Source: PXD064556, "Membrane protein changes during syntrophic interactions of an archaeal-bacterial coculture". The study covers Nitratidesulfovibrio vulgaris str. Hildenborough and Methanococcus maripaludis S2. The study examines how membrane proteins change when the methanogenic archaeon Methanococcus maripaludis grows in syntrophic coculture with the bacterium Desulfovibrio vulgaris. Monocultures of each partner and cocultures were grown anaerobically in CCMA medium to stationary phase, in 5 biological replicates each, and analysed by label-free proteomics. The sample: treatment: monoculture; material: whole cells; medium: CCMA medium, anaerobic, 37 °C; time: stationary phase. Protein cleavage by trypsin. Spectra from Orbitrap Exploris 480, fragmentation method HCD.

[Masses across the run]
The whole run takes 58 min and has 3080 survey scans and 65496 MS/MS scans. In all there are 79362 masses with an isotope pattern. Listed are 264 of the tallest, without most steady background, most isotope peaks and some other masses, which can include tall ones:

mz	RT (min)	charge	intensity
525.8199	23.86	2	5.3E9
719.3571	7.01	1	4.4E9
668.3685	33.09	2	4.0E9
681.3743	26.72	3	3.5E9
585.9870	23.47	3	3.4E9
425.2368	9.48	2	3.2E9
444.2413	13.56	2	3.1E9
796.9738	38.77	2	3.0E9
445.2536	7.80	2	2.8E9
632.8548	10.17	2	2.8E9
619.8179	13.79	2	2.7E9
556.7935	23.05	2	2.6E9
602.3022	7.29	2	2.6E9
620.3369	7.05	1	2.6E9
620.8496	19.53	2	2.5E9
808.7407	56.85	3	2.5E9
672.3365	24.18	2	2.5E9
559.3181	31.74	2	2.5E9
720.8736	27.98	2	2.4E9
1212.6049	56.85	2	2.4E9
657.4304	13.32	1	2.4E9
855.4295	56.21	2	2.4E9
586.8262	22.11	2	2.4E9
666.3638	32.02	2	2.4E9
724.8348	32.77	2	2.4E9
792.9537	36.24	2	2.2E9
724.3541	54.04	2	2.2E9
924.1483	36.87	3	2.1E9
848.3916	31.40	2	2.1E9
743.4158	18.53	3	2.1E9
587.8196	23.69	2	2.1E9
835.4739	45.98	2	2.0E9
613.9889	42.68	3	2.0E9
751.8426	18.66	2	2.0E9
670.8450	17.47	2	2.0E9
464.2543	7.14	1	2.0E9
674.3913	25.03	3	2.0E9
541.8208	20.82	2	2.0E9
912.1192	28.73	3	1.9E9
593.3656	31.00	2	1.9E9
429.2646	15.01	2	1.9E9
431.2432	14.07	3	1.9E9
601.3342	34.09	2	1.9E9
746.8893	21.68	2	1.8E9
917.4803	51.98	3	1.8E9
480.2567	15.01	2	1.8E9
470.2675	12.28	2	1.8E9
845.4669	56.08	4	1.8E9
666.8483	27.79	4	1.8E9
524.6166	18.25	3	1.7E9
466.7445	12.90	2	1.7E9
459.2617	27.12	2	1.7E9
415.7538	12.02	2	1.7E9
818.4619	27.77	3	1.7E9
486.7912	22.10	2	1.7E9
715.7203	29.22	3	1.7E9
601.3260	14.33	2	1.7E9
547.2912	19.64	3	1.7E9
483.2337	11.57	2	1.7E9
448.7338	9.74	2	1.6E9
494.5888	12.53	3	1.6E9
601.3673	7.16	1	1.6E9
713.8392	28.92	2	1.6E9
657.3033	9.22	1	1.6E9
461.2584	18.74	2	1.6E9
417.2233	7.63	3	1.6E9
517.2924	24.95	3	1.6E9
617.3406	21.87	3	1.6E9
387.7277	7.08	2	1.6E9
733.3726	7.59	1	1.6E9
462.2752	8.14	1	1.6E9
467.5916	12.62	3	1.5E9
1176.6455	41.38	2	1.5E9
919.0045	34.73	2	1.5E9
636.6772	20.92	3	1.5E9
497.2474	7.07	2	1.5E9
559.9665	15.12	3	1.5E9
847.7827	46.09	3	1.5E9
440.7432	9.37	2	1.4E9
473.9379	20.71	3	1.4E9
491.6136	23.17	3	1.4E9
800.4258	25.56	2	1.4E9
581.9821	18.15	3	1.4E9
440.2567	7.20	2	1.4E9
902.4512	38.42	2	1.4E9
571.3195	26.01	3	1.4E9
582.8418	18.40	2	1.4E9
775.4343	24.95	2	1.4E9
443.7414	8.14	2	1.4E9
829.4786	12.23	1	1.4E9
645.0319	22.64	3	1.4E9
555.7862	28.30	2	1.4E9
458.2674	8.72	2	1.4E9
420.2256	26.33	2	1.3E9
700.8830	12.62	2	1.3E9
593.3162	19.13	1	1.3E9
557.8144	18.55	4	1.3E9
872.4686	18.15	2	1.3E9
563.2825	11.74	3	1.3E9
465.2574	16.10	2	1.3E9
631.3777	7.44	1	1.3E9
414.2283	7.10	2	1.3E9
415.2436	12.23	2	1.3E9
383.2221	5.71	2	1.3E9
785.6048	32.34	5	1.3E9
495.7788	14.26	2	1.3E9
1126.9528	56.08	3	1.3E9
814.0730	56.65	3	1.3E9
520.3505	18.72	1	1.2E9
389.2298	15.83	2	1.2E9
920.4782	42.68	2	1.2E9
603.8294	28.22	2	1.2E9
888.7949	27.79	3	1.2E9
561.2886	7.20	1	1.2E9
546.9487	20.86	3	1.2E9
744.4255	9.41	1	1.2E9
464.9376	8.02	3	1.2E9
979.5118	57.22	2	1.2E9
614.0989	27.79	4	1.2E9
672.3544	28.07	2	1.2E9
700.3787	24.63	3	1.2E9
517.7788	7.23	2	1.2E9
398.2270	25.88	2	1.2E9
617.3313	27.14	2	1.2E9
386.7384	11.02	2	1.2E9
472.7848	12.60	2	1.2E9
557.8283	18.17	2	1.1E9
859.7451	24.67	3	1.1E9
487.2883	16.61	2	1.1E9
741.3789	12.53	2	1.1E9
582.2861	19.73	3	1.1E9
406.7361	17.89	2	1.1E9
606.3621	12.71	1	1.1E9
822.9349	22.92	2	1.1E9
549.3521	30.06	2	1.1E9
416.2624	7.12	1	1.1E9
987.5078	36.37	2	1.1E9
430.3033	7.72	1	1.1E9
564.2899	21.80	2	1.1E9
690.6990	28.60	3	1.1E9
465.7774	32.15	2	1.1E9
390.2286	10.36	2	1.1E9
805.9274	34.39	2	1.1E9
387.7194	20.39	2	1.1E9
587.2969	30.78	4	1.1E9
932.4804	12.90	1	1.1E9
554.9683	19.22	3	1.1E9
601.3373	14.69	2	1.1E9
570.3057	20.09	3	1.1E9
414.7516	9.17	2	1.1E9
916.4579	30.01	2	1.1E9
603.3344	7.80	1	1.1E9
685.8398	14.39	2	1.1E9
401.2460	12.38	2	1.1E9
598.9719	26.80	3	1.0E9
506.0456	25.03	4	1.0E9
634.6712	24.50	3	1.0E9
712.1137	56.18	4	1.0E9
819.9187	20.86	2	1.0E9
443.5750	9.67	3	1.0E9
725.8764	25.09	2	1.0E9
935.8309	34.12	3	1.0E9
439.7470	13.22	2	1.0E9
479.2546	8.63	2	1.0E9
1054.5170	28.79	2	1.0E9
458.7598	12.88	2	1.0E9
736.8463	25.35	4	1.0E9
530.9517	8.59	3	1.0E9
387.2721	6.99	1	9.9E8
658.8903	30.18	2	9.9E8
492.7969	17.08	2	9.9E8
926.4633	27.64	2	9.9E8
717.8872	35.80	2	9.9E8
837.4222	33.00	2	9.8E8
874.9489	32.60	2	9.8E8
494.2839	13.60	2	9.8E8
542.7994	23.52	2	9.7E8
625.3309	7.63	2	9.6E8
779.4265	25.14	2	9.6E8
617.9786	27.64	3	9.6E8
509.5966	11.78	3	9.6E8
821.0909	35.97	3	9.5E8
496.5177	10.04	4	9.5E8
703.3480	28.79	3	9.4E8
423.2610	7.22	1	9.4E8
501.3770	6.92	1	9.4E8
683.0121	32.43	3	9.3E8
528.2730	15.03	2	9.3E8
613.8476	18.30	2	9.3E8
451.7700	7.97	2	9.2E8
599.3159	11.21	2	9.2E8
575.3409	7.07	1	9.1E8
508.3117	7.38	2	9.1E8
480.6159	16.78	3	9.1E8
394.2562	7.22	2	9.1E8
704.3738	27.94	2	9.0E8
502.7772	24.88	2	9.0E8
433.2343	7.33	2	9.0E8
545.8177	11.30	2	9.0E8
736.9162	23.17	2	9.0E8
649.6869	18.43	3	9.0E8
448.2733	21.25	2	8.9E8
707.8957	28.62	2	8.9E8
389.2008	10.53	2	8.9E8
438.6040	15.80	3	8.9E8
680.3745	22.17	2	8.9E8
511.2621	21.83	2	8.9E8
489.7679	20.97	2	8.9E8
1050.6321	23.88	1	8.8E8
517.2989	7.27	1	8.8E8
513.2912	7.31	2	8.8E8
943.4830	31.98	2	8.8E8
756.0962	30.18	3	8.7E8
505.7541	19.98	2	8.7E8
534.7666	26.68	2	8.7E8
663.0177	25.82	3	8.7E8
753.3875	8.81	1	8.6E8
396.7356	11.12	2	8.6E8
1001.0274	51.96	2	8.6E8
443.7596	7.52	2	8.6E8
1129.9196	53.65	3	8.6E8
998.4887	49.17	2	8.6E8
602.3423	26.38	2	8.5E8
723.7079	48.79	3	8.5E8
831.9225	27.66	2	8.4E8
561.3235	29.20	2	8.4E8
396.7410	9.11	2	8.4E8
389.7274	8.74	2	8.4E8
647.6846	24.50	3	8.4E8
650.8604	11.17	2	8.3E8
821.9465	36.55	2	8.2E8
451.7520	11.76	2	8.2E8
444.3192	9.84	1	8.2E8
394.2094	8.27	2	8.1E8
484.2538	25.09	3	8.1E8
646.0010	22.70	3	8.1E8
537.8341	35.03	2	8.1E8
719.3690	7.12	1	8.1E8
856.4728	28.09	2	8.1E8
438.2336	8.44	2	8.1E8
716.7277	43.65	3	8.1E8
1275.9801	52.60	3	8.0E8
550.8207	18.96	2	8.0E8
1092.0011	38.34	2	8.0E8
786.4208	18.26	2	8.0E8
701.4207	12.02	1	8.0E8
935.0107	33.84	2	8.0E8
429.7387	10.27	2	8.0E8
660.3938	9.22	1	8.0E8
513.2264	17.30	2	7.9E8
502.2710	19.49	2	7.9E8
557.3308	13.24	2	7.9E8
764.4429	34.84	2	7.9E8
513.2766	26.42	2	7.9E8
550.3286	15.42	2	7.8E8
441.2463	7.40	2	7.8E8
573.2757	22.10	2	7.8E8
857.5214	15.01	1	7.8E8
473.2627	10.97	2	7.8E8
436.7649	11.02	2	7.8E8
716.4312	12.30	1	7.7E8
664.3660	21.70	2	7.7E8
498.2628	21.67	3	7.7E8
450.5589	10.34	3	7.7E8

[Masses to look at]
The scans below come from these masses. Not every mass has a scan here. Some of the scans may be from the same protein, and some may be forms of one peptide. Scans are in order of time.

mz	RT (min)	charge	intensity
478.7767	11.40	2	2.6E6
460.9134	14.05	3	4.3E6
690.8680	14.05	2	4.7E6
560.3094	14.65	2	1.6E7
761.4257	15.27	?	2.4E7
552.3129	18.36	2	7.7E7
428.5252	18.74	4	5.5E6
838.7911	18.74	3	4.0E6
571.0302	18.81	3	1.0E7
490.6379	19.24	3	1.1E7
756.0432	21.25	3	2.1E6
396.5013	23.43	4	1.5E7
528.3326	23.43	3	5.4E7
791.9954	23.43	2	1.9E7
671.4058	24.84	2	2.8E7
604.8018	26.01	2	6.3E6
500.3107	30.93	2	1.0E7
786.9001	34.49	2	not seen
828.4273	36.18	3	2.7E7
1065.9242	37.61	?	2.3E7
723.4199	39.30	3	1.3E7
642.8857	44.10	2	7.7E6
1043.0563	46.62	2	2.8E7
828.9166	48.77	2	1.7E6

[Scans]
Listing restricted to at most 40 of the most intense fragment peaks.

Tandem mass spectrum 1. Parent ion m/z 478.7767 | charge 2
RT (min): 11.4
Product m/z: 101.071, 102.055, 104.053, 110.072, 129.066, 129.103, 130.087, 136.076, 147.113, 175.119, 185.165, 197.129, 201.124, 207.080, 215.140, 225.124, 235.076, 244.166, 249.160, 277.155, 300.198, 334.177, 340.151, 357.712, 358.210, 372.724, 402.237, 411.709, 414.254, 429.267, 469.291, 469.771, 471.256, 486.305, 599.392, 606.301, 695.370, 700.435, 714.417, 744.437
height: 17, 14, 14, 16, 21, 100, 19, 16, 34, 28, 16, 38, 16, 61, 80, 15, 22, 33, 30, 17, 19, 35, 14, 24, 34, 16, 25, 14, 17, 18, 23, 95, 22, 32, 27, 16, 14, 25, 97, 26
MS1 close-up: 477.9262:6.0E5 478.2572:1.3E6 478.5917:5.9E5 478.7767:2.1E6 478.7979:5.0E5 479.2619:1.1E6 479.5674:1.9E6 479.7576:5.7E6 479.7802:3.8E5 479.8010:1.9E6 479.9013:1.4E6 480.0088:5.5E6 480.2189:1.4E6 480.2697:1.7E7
Top candidate: EIDLKNPK
Estimated probability: 0.99
Protein: Exodeoxyribonuclease-3 (HNP87_000721, A0A7J9NIX1)
Fragment assignments:
y(1)-H2O 129.103
y(6) 714.417
parent-H2O²⁺ 469.771
a(2) 215.140
y(1) 147.113
y(3) 358.210
y(2) 244.166
y(4) 486.305
y(5) 599.392
y(6)²⁺ 357.712
internal DLKN 471.256
y(1)-NH3 130.087
y(5)²⁺ 300.198
y(7)²⁺ 414.254
b(2)-H2O 225.124
a(1) 102.055
b(6)-H2O 695.370
b(3)-H2O 340.151

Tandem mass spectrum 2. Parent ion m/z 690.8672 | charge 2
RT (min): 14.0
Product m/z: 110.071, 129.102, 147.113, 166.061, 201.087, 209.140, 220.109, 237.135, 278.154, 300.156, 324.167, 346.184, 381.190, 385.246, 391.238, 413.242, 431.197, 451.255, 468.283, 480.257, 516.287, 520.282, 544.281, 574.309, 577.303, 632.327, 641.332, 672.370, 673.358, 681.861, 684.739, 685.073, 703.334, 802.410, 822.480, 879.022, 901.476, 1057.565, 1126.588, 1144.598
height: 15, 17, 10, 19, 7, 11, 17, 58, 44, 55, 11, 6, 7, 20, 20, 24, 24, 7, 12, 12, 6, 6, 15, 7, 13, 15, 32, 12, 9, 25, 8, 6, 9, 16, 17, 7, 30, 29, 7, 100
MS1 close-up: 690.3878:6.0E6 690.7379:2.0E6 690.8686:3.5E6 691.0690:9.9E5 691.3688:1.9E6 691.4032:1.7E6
Top candidate: VHSGVVVEVEGNR
Estimated probability: 0.99
Protein: Conserved archaeal protein (MMP0270, Q6M0K0)
Fragment assignments:
y(11) 1144.598
b(2) 237.135
y(12)²⁺ 641.332
y(8) 901.476
y(10) 1057.565
parent-H2O²⁺ 681.861
y(7) 802.410
y(12)-H2O²⁺ 632.327
imm. H 110.071
b(5) 480.257
a(2) 209.140
b(3) 324.167
y(6) 703.334
b(4) 381.190
y(11)-H2O 1126.588
y(3) 346.184
y(10)-H2O²⁺ 520.282

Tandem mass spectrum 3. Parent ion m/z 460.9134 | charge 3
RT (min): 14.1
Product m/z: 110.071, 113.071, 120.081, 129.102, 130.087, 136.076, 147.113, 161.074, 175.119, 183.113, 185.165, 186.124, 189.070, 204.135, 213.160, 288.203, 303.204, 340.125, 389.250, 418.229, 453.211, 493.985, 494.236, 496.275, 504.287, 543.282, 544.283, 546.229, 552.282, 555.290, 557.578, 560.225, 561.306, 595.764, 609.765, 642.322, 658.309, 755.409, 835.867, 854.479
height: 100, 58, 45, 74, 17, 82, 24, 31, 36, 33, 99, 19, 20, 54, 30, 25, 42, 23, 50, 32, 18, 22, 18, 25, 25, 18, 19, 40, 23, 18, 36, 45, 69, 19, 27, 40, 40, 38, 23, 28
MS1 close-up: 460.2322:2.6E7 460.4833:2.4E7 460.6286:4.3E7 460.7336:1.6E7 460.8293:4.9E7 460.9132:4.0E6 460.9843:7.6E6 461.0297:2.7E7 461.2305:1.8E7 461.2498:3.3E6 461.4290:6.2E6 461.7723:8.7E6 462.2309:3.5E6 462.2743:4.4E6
Top candidate: VHSGVVVEVEGNR
Estimated probability: 0.60
Protein: Conserved archaeal protein (MMP0270, Q6M0K0), if the peptide is right
Fragment assignments:
imm. H 110.071
b(6)-H2O 561.306
y(1) 175.119

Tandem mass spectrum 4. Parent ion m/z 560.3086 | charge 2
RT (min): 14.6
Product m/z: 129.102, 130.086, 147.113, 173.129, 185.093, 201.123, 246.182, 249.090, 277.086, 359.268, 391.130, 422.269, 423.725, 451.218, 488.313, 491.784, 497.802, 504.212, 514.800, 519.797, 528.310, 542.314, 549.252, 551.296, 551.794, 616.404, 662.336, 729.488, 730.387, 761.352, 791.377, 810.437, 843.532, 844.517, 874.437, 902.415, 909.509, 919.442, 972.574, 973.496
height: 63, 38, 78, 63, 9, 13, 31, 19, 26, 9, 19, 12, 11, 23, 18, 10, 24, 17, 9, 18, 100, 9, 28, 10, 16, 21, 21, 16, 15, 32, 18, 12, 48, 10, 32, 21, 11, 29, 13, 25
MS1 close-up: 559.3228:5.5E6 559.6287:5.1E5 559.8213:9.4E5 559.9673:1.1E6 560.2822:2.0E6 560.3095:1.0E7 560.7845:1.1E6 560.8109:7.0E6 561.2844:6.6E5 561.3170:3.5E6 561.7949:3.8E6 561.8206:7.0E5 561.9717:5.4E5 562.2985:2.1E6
Top candidate: M(ox)ENLKEIVK
Estimated probability: 0.99
Protein: Conserved archaeal protein (MMP0270, Q6M0K0)
Fragment assignments:
parent-CH4SO²⁺ 528.310
y(1) 147.113
y(1)-H2O 129.102
y(7) 843.532
y(1)-NH3 130.086
b(7) 874.437
b(6) 761.352
y(2) 246.182
b(2) 277.086
b(8) 973.496
y(5) 616.404
a(2) 249.090
b(3) 391.130
y(4) 488.313
b(4) 504.212
parent-NH3²⁺ 551.794
y(6) 729.488
y(8) 972.574
b(7)-CH4SO 810.437
y(7)²⁺ 422.269
b(8)-CH4SO 909.509
y(3) 359.268
Probable co-eluting peptide: SIQELGEESK, 2+, precursor 560.28. Ions: b(2) 201.123, y(5) 549.252, y(6) 662.336, y(7) 791.377, y(8) 919.442

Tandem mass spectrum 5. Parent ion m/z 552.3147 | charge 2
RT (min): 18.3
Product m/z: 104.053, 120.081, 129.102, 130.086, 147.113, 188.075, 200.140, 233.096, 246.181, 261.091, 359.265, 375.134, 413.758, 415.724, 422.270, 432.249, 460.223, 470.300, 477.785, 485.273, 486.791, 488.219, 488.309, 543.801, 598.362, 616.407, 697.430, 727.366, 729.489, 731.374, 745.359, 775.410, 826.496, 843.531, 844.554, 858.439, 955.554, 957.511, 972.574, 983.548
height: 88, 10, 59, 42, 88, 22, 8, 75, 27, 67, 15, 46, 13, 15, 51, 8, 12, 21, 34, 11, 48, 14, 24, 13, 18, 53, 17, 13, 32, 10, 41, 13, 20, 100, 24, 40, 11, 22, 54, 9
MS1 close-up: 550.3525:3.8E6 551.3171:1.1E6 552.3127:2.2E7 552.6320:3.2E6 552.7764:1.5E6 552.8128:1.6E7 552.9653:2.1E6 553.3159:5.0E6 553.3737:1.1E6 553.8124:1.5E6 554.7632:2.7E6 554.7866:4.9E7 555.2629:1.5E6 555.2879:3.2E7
Against scan 4, the neutral mass is about 15.99 Da lighter. The peaks in common include scan 4's y(2), y(3), y(4), y(5), y(6), y(7), y(7)²⁺ and y(8). Shifted by that mass: that scan's b(2) to 261.091, b(3) to 375.134, b(4) to 488.219, b(6) to 745.359, b(7) to 858.439.
Top candidate: MENLKEIVK
Estimated probability: 0.99
Protein: Conserved archaeal protein (MMP0270, Q6M0K0)
Fragment assignments:
y(7) 843.531
y(1) 147.113
imm. M 104.053
a(2) 233.096
b(2) 261.091
y(1)-H2O 129.102
y(8) 972.574
y(5) 616.407
y(7)²⁺ 422.270
y(8)²⁺ 486.791
b(3) 375.134
y(1)-NH3 130.086
b(6) 745.359
b(7) 858.439
y(8)-H2O²⁺ 477.785
y(6) 729.489
y(2) 246.181
y(4) 488.309
b(8) 957.511
y(4)-H2O 470.300
y(3) 359.265
b(4) 488.219
parent-NH3²⁺ 543.801
y(7)-NH3²⁺ 413.758
a(4) 460.223
y(8)-NH3 955.554
internal ENLK 485.273

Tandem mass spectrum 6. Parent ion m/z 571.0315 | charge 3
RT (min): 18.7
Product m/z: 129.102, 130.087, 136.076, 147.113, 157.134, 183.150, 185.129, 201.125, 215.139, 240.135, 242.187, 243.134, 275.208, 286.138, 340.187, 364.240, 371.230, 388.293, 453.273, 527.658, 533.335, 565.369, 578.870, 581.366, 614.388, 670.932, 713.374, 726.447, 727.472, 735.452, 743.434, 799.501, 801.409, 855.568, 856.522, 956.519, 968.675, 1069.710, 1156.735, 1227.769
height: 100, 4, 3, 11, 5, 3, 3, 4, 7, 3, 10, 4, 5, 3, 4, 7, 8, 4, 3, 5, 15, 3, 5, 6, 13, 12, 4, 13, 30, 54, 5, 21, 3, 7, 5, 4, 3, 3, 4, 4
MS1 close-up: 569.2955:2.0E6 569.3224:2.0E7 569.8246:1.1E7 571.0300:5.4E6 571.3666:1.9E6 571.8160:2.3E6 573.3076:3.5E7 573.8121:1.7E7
Top candidate: IKEIASTLKPLEIKK
Estimated probability: 0.99
Protein: Conserved archaeal protein (MMP0270, Q6M0K0)
Fragment assignments:
y(1)-H2O 129.102
y(13)²⁺ 735.452
y(6) 727.472
y(14)²⁺ 799.501
y(14)³⁺ 533.335
y(13)-H2O²⁺ 726.447
y(11)²⁺ 614.388
y(12)²⁺ 670.932
y(1) 147.113
b(2) 242.187
b(3) 371.230
y(7) 855.568
y(6)²⁺ 364.240
internal TL 215.139
internal PLEIK 581.366
b(7) 743.434
internal IA-CO 157.134
b(8) 856.522
y(2) 275.208
y(10)²⁺ 578.870
internal PLE 340.187
y(10) 1156.735
y(3) 388.293
y(11) 1227.769
y(1)-NH3 130.087
internal EI 243.134
internal PLEI 453.273
y(9) 1069.710
internal IA 185.129

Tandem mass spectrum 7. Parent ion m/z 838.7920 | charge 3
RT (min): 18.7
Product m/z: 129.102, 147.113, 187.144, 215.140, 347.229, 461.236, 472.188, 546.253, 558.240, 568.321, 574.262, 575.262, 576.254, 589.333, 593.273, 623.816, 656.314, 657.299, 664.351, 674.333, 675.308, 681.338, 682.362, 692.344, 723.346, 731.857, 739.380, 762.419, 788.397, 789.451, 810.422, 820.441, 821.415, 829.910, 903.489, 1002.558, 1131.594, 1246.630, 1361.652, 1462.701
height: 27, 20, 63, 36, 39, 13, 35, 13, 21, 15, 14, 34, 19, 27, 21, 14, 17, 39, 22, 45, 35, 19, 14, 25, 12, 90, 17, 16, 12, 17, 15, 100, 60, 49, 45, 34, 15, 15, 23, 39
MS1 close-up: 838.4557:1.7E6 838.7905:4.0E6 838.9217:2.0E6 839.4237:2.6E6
Top candidate: unassigned
A peptide near this m/z would explain some peaks: TLTDDEVNSIKENAK, 2+, precursor 838.92. Ions: y(1) 147.113, b(2) 215.140, y(4) 461.236, y(5) 589.333, y(7) 789.451, y(8) 903.489, y(9) 1002.558, y(10) 1131.594, y(11) 1246.630, y(12) 1361.652, y(13) 1462.701

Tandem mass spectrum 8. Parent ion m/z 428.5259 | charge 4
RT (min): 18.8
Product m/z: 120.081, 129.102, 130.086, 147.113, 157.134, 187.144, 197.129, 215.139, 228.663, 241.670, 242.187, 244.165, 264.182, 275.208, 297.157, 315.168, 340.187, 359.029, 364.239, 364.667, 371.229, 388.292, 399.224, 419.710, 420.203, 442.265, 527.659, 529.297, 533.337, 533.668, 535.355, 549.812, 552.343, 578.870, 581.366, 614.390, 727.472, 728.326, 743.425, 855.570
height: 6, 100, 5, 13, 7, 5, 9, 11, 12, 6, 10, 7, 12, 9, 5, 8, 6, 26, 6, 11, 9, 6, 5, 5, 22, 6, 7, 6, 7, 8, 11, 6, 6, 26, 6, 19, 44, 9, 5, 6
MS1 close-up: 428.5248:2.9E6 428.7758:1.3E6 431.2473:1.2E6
Same neutral mass as scan 6, in a different charge state and at about the same time. Recurring here: that scan's y(2), y(3), y(6), y(6)²⁺, y(7), y(10)²⁺, y(11)²⁺ and y(14)³⁺.
Top candidate: IKEIASTLKPLEIKK
Estimated probability: 0.99
Protein: Conserved archaeal protein (MMP0270, Q6M0K0)
Fragment assignments:
y(1)-H2O 129.102
y(6) 727.472
y(10)²⁺ 578.870
y(11)²⁺ 614.390
y(1) 147.113
y(9)²⁺ 535.355
b(2) 242.187
b(3) 371.229
y(2) 275.208
y(14)³⁺ M+1 533.668
y(14)³⁺ 533.337
internal PLEIK 581.366
internal KEIA 442.265
internal PLE 340.187
y(3) 388.292
y(7) 855.570
y(6)²⁺ 364.239
y(1)-NH3 130.086
b(7) 743.425

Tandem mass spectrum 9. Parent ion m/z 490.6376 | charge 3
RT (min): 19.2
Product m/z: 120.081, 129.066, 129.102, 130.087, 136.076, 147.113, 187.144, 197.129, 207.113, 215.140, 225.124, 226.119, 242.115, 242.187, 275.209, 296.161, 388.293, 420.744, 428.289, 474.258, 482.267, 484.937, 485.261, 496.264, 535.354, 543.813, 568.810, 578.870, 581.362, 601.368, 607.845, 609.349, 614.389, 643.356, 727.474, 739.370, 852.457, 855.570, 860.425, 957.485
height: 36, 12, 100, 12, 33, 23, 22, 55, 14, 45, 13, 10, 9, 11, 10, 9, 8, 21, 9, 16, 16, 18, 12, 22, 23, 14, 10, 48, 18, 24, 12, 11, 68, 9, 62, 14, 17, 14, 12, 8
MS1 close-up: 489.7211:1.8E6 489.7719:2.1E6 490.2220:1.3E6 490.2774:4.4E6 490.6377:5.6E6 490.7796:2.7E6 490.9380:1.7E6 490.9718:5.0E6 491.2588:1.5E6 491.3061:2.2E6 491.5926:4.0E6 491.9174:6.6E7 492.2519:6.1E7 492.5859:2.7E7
Compared with scan 6, this peptide measures about 241.18 Da lighter. The peaks in common include scan 6's y(1), y(2), y(3), y(6), y(7), y(10)²⁺ and y(11)²⁺.
Top candidate: EIASTLKPLEIKK
Estimated probability: 0.99
Protein: Conserved archaeal protein (MMP0270, Q6M0K0)
Fragment assignments:
y(1)-H2O 129.102
y(11)²⁺ 614.389
y(6) 727.474
y(10)²⁺ 578.870
a(2) 215.140
y(1) 147.113
y(9)²⁺ 535.354
b(8)²⁺ 420.744
y(7) 855.570
b(2)-H2O 225.124
y(1)-NH3 130.087
internal LK 242.187
y(2) 275.209
b(3)-H2O 296.161
y(7)²⁺ 428.289
y(3) 388.293

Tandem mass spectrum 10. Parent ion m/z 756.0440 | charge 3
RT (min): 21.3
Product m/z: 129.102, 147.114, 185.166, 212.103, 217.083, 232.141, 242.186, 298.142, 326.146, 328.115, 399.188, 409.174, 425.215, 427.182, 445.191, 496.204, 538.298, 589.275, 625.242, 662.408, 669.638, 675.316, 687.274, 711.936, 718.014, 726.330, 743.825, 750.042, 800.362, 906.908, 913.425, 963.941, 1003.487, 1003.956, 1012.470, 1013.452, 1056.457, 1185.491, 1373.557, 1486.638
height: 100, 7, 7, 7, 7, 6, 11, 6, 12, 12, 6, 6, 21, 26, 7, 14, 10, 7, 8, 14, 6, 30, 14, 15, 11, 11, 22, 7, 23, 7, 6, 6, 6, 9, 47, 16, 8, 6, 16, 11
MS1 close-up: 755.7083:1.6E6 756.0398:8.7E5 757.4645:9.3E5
Top candidate: IKPNNVILGMENSEHNNEGR via the M+1 peak
Estimated probability: 0.99
Protein: Exodeoxyribonuclease-3 (HNP87_000721, A0A7J9NIX1)
Fragment assignments:
y(18)²⁺ 1012.470
y(18)³⁺ 675.316
y(14)²⁺ 800.362
y(13)²⁺ 743.825
internal PNNV 425.215
y(12) 1373.557
y(12)²⁺ 687.274
internal PNN 326.146
y(13) 1486.638
b(2) 242.186
y(19)³⁺ 718.014
y(6) 726.330
internal PNNVI 538.298
y(18)-NH3²⁺ 1003.956
y(9) 1056.457
y(16)²⁺ 906.908
y(5) 589.275
parent-NH3³⁺ 750.042
y(2) 232.141
y(17)²⁺ 963.941
y(10) 1185.491

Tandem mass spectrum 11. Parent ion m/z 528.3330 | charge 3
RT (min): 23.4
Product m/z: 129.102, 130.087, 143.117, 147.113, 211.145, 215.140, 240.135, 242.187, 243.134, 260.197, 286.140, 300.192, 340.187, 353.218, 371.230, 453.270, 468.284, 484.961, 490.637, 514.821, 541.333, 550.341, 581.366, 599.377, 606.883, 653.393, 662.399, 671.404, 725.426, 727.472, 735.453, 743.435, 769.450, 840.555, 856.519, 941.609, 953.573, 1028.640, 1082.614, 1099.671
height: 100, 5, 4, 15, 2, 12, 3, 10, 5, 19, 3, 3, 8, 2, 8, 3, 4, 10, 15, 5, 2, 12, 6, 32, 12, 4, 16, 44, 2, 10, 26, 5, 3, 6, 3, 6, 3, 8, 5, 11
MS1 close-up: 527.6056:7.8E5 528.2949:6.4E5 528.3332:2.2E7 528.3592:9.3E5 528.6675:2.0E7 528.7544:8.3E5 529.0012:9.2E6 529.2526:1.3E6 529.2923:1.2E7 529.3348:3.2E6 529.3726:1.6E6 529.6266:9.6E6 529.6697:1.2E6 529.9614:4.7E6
Compared with scan 6, this peptide measures about 128.10 Da lighter. The peaks in common include that scan's b(2), b(3), b(7), b(8) and y(1). Shifted by that mass, divided by the ion's charge: scan 6's y(3) to 260.197 (y(2) here), y(6) to 599.377 (y(5) here), y(6)²⁺ to 300.192 (y(5)²⁺ here), y(7) to 727.472 (y(6) here), y(9) to 941.609 (y(8) here).
Top candidate: IKEIASTLKPLEIK
Estimated probability: 0.99
Protein: Conserved archaeal protein (MMP0270, Q6M0K0)
Fragment assignments:
y(1)-H2O 129.102
y(12)²⁺ 671.404
y(5) 599.377
y(13)²⁺ 735.453
y(2) 260.197
b(12)²⁺ 662.399
y(13)³⁺ 490.637
y(1) 147.113
y(10)²⁺ 550.341
internal TL 215.140
y(11)²⁺ 606.883
y(10) 1099.671
b(2) 242.187
y(6) 727.472
y(9) 1028.640
internal PLE 340.187
b(3) 371.230
y(7) 840.555
y(5)-H2O 581.366
y(8) 941.609
y(1)-NH3 130.087
b(7) 743.435
internal EI 243.134
y(9)²⁺ 514.821
internal KPLE 468.284
b(12)-H2O²⁺ 653.393
internal PLEI 453.270
b(8) 856.519
y(5)²⁺ 300.192
internal PL 211.145
b(10)²⁺ 541.333
b(3)-H2O 353.218
b(7)-H2O 725.426

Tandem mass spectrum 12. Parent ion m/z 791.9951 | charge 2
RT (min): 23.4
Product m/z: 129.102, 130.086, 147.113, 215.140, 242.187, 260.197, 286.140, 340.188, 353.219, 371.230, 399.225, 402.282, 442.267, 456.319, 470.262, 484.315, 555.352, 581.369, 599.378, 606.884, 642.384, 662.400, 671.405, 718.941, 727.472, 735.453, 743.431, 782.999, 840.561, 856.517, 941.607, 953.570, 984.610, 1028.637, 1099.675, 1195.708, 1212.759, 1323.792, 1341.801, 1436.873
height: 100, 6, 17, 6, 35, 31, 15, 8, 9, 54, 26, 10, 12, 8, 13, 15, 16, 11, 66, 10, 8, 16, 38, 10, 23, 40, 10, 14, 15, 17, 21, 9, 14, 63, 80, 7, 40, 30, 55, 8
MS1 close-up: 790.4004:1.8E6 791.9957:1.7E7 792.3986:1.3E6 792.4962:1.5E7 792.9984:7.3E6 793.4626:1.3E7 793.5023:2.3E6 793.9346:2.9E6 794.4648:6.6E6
The same neutral mass as scan 11, at another charge and at about the same time. Shared peaks include scan 11's y(6), y(7), y(8), y(9), y(10), y(11)²⁺, y(12)²⁺ and y(13)²⁺.
Top candidate: IKEIASTLKPLEIK
Estimated probability: 0.99
Protein: Conserved archaeal protein (MMP0270, Q6M0K0)
Fragment assignments:
y(1)-H2O 129.102
y(10) 1099.675
y(5) 599.378
y(9) 1028.637
y(12) 1341.801
b(3) 371.230
y(13)²⁺ 735.453
y(11) 1212.759
y(12)²⁺ 671.405
b(2) 242.187
y(2) 260.197
b(12) 1323.792
y(6) 727.472
y(8) 941.607
b(8) 856.517
y(1) 147.113
b(12)²⁺ 662.400
b(5) 555.352
y(7) 840.561
b(4) 484.315
b(9) 984.610
internal KEIA 442.267
y(5)-H2O 581.369
b(13)²⁺ 718.941
b(7) 743.431
y(11)²⁺ 606.884
b(3)-H2O 353.219
b(13) 1436.873
internal PLE 340.188
a(4) 456.319
b(6) 642.384
y(1)-NH3 130.086
internal TL 215.140

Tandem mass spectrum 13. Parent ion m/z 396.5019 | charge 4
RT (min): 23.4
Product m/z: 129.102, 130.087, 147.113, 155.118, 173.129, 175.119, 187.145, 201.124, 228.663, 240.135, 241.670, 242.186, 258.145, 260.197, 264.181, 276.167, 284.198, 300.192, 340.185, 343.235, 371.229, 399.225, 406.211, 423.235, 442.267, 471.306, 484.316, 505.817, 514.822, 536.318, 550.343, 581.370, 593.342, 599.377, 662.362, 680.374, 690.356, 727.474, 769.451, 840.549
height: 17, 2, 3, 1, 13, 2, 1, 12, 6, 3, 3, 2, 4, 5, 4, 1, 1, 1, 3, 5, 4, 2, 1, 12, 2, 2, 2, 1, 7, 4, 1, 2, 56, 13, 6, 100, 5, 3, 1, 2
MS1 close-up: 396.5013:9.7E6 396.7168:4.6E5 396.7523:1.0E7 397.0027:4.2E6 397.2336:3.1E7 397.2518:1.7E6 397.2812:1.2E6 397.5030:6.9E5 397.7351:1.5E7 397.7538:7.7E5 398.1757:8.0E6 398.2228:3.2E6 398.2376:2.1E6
The same neutral mass as scan 11, at another charge and at about the same time. Shared peaks include that scan's y(1), y(2), y(5), y(5)²⁺, y(6), y(7), y(9)²⁺ and y(10)²⁺.
Top candidate: IKEIASTLKPLEIK
Estimated probability: 0.99
Protein: Conserved archaeal protein (MMP0270, Q6M0K0)
Fragment assignments:
y(1)-H2O 129.102
y(5) 599.377
y(9)²⁺ 514.822
y(2) 260.197
a(3) 343.235
b(3) 371.229
y(6) 727.474
y(1) 147.113
b(2) 242.186
y(8)²⁺ 471.306
y(1)-NH3 130.087
y(5)-H2O 581.370
b(4) 484.316
y(7) 840.549
y(10)²⁺ 550.343
y(9)-H2O²⁺ 505.817
y(5)²⁺ 300.192
Probable co-eluting peptide: ISGLFTR, 2+, precursor 397.23. Ions: y(1) 175.119, b(2) 201.124, b(3) 258.145, y(2) 276.167, y(3) 423.235, y(4) 536.318, y(5) 593.342, y(6) 680.374

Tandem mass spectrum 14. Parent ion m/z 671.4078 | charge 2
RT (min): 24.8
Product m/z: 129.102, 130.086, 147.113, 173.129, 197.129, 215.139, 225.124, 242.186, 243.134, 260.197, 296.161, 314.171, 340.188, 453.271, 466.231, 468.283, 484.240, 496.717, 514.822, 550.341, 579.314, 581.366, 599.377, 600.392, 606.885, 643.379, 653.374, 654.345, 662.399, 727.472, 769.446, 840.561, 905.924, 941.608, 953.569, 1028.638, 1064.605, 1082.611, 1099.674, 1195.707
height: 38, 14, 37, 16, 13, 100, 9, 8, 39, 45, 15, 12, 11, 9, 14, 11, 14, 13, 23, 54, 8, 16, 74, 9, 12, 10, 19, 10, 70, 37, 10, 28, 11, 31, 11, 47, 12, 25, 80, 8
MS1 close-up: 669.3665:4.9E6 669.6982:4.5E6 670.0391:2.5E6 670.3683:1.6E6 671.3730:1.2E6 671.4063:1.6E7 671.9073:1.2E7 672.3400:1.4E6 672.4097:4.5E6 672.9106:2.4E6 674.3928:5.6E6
Compared with scan 9, this peptide measures about 128.09 Da lighter. Recurring here: scan 9's y(1). Shifted by that mass, divided by the ion's charge: scan 9's y(3) to 260.197 (y(2) here), y(6) to 599.377 (y(5) here), y(7) to 727.472 (y(6) here), y(10)²⁺ to 514.822 (y(9)²⁺ here), y(11)²⁺ to 550.341 (y(10)²⁺ here).
Top candidate: EIASTLKPLEIK
Estimated probability: 0.99
Protein: Conserved archaeal protein (MMP0270, Q6M0K0)
Fragment assignments:
a(2) 215.139
y(10) 1099.674
y(5) 599.377
parent-H2O²⁺ 662.399
y(10)²⁺ 550.341
y(9) 1028.638
y(2) 260.197
b(2) 243.134
y(1)-H2O 129.102
y(6) 727.472
y(1) 147.113
y(8) 941.608
y(7) 840.561
b(10) 1082.611
y(9)²⁺ 514.822
y(5)-H2O 581.366
b(3)-H2O 296.161
b(5)-H2O 484.240
y(1)-NH3 130.086
y(11)²⁺ 606.885
b(10)-H2O 1064.605
b(3) 314.171
b(9) 953.569
internal PLE 340.188
b(9)-H2O²⁺ 468.283
internal PLEI 453.271
b(2)-H2O 225.124
y(2)-H2O 242.186

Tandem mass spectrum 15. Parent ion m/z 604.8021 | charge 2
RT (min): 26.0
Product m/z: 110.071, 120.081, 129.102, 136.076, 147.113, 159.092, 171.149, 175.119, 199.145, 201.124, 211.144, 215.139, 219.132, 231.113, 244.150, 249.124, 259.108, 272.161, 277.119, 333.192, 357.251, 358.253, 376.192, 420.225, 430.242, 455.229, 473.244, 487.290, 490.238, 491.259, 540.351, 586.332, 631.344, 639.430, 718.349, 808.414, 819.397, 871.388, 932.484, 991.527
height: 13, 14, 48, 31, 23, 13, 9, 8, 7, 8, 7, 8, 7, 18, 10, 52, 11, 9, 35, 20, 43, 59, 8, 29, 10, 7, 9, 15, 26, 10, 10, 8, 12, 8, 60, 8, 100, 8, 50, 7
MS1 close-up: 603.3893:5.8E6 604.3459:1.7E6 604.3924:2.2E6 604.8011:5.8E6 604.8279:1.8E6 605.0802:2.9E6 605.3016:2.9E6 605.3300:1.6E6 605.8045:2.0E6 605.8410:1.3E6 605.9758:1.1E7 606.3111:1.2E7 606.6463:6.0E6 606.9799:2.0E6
Top candidate: EFLTDLNNSR
Estimated probability: 0.99
Protein: Aminotransferase (Subgroup I) (MMP1396, Q6LXF5)
Fragment assignments:
y(7) 819.397
y(6) 718.349
a(2) 249.124
y(8) 932.484
b(2) 277.119
y(4) 490.238
imm. F 120.081
b(2)-H2O 259.108
b(4)-H2O 473.244
y(1) 175.119
y(3) 376.192
internal LT 215.139

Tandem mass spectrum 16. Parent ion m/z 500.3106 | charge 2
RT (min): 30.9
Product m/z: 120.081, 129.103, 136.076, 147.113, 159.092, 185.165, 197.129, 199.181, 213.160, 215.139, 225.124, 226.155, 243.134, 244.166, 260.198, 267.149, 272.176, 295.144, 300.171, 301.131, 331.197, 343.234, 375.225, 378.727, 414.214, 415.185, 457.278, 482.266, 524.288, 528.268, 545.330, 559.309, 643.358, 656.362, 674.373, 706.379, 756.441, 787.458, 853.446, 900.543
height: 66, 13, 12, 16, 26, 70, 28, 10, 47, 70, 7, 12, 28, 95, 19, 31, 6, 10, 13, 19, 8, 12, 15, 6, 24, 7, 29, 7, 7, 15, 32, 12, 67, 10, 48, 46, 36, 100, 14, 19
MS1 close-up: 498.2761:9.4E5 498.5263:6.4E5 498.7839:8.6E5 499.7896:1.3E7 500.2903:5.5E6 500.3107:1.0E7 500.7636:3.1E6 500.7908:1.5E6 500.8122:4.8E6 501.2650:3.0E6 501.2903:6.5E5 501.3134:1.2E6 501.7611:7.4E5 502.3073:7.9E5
Top candidate: VLIEGIDLK
Estimated probability: 0.99
Protein: Conserved archaeal protein (MMP0270, Q6M0K0)
Fragment assignments:
y(7) 787.458
a(2) 185.165
y(6) 674.373
b(2) 213.160
y(5) 545.330
y(8) 900.543
y(2) 260.198
y(1) 147.113
y(3) 375.225
y(1)-H2O 129.103
y(6)-H2O 656.362
internal EGID 415.185
Probable co-eluting peptide: ELLWNVPK, 2+, precursor 499.79. Ions: b(2) 243.134, y(2) 244.166, y(3) 343.234, y(4) 457.278, y(5) 643.358, y(6) 756.441

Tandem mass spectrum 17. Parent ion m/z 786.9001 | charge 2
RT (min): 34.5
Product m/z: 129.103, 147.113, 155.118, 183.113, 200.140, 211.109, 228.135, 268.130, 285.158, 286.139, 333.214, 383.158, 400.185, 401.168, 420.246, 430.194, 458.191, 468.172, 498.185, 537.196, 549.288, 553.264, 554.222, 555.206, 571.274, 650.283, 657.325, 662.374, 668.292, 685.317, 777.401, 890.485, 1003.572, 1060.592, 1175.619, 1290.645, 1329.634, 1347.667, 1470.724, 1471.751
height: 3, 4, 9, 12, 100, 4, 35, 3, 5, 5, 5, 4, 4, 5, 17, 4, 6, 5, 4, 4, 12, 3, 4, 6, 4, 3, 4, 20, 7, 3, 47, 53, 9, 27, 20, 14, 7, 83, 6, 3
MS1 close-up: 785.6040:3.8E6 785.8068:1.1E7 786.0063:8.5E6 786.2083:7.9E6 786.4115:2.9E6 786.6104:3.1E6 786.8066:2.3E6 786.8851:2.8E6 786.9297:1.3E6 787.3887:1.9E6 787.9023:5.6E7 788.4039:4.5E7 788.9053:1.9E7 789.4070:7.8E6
Top candidate: not identified

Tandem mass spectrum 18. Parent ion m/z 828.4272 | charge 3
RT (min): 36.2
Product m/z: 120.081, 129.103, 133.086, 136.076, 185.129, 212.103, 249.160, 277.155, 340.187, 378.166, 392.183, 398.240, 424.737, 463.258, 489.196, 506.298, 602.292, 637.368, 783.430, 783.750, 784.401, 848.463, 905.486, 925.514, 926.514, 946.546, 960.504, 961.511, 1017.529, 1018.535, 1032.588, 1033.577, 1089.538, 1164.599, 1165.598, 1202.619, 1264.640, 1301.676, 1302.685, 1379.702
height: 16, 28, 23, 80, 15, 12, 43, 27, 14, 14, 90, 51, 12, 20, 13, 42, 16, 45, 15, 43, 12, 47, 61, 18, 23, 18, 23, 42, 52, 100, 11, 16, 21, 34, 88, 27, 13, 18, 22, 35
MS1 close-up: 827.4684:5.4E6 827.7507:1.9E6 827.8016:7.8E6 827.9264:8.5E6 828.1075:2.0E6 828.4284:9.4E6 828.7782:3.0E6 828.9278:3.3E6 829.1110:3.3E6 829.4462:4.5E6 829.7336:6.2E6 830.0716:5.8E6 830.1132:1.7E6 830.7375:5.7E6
Top candidate: no confident match
A peptide near this m/z would explain some peaks: IYDVFGPVEEPYVK, 2+, precursor 827.93. Ions: b(2) 277.155, b(3) 392.183, y(4) 506.298, y(8) 960.504, y(9) 1017.529, y(10) 1164.599

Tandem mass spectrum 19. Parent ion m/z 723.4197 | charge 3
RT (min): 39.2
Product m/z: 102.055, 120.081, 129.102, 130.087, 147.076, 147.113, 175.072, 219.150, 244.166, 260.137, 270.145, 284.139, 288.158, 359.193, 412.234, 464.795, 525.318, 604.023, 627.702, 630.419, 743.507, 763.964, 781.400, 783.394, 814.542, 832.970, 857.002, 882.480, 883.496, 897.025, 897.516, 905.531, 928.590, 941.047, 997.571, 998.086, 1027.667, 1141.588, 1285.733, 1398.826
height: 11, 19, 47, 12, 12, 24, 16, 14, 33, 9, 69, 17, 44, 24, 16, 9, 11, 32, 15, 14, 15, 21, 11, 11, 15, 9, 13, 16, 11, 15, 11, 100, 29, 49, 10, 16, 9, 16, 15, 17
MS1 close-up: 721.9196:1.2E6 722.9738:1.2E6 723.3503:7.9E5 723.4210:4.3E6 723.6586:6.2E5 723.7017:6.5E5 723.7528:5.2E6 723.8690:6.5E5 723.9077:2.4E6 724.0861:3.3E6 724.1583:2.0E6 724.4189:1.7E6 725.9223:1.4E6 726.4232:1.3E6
Top candidate: unidentified

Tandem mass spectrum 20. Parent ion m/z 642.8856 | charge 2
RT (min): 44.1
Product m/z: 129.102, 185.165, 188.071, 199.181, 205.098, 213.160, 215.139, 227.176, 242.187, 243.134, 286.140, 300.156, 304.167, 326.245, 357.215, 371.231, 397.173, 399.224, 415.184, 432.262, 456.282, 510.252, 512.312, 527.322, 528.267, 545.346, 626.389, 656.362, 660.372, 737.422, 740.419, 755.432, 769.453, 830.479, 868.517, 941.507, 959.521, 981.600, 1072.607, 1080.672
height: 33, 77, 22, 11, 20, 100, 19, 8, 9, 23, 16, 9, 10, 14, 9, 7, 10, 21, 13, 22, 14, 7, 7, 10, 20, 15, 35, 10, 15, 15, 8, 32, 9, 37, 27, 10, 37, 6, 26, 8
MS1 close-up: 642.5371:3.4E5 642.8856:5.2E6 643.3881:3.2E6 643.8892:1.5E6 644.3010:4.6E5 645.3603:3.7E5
Against scan 16, the neutral mass is about 285.15 Da heavier. The peaks in common include scan 16's b(2). Shifted by that mass: that scan's y(1) to 432.262 (y(3) here), y(2) to 545.346 (y(4) here), y(3) to 660.372 (y(5) here), y(5) to 830.479 (y(7) here), y(6) to 959.521 (y(8) here).
Top candidate: VLIEGIDLKVW
Estimated probability: 0.99
Protein: Conserved archaeal protein (MMP0270, Q6M0K0)
Fragment assignments:
b(2) 213.160
a(2) 185.165
y(7) 830.479
y(8) 959.521
y(9) 1072.607
internal IE 243.134
y(3) 432.262
internal GIDL 399.224
y(1) 205.098
internal IE-CO 215.139
internal GID 286.140
y(5) 660.372
y(4) 545.346
b(3) 326.245
internal DLKV 456.282
internal EGID 415.184
internal LI-CO 199.181
y(2) 304.167
y(8)-H2O 941.507
internal IEG 300.156
internal DLK 357.215
internal LK 242.187
internal LI 227.176
b(10) 1080.672
b(7) 740.419
b(5) 512.312
b(9) 981.600

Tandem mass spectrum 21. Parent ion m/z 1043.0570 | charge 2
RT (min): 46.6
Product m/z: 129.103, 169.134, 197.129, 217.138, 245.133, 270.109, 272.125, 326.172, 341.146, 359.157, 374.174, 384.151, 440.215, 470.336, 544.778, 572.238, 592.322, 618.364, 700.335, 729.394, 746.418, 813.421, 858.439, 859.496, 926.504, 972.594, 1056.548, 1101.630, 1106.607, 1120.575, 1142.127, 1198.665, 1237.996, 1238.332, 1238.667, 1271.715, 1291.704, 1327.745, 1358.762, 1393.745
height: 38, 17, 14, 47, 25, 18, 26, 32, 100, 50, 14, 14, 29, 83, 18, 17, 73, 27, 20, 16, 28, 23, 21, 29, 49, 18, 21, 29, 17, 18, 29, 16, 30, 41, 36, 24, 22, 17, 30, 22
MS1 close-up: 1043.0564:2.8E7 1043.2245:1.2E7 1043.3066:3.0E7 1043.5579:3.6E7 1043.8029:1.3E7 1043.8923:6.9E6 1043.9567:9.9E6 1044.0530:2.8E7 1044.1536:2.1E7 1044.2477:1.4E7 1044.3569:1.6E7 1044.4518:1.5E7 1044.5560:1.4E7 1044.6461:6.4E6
Top candidate: no reliable match

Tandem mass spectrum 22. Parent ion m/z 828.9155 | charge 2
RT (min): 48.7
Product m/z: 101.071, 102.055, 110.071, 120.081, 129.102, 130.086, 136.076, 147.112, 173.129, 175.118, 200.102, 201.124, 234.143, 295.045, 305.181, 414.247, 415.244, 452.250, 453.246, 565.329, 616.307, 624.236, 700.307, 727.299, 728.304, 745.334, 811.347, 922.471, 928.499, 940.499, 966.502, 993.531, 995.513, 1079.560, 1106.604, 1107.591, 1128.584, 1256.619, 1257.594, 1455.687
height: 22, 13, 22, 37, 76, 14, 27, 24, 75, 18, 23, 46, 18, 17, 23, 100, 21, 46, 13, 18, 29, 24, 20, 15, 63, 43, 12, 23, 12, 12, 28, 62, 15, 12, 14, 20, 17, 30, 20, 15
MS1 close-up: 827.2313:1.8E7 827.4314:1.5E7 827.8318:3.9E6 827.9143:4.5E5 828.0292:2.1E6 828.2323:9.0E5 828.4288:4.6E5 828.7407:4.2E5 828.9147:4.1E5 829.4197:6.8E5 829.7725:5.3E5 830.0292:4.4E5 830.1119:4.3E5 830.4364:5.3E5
Top candidate: unknown

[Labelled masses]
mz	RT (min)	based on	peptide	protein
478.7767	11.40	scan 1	EIDLKNPK	Exodeoxyribonuclease-3 (A0A7J9NIX1)
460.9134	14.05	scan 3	VHSGVVVEVEGNR (uncertain)	Conserved archaeal protein (Q6M0K0), if the peptide is right
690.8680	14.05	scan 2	VHSGVVVEVEGNR	Conserved archaeal protein (Q6M0K0)
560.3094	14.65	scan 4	M(ox)ENLKEIVK	Conserved archaeal protein (Q6M0K0)
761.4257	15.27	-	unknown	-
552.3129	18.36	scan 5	MENLKEIVK	Conserved archaeal protein (Q6M0K0)
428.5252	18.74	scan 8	IKEIASTLKPLEIKK	Conserved archaeal protein (Q6M0K0)
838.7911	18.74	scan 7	unknown	-
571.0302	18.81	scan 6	IKEIASTLKPLEIKK	Conserved archaeal protein (Q6M0K0)
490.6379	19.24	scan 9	EIASTLKPLEIKK	Conserved archaeal protein (Q6M0K0)
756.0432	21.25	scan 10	IKPNNVILGMENSEHNNEGR via the M+1 peak	Exodeoxyribonuclease-3 (A0A7J9NIX1)
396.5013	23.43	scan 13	IKEIASTLKPLEIK	Conserved archaeal protein (Q6M0K0)
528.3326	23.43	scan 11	IKEIASTLKPLEIK	Conserved archaeal protein (Q6M0K0)
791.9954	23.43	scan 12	IKEIASTLKPLEIK	Conserved archaeal protein (Q6M0K0)
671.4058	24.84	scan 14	EIASTLKPLEIK	Conserved archaeal protein (Q6M0K0)
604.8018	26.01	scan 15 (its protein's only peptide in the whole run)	EFLTDLNNSR	Aminotransferase (Subgroup I) (Q6LXF5) (rests on one peptide)
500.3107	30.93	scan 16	VLIEGIDLK	Conserved archaeal protein (Q6M0K0)
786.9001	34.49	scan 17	unknown	-
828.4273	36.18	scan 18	unknown	-
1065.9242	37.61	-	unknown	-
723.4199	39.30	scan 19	unknown	-
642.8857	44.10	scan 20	VLIEGIDLKVW	Conserved archaeal protein (Q6M0K0)
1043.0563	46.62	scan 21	unknown	-
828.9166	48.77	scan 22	unknown	-

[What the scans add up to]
- Scans 1 and 10: 2 peptides of Exodeoxyribonuclease-3 (HNP87_000721, A0A7J9NIX1). These scans cover residues 71-90 and 151-158 of its 249 residues.
- Scans 2, 4, 5, 6, 8, 9, 11, 12, 13, 14, 16 and 20: 8 peptides of Conserved archaeal protein (MMP0270, Q6M0K0). These scans cover residues 1-9, 55-69 and 196-219 of its 219 residues. Scan 3 may belong here too.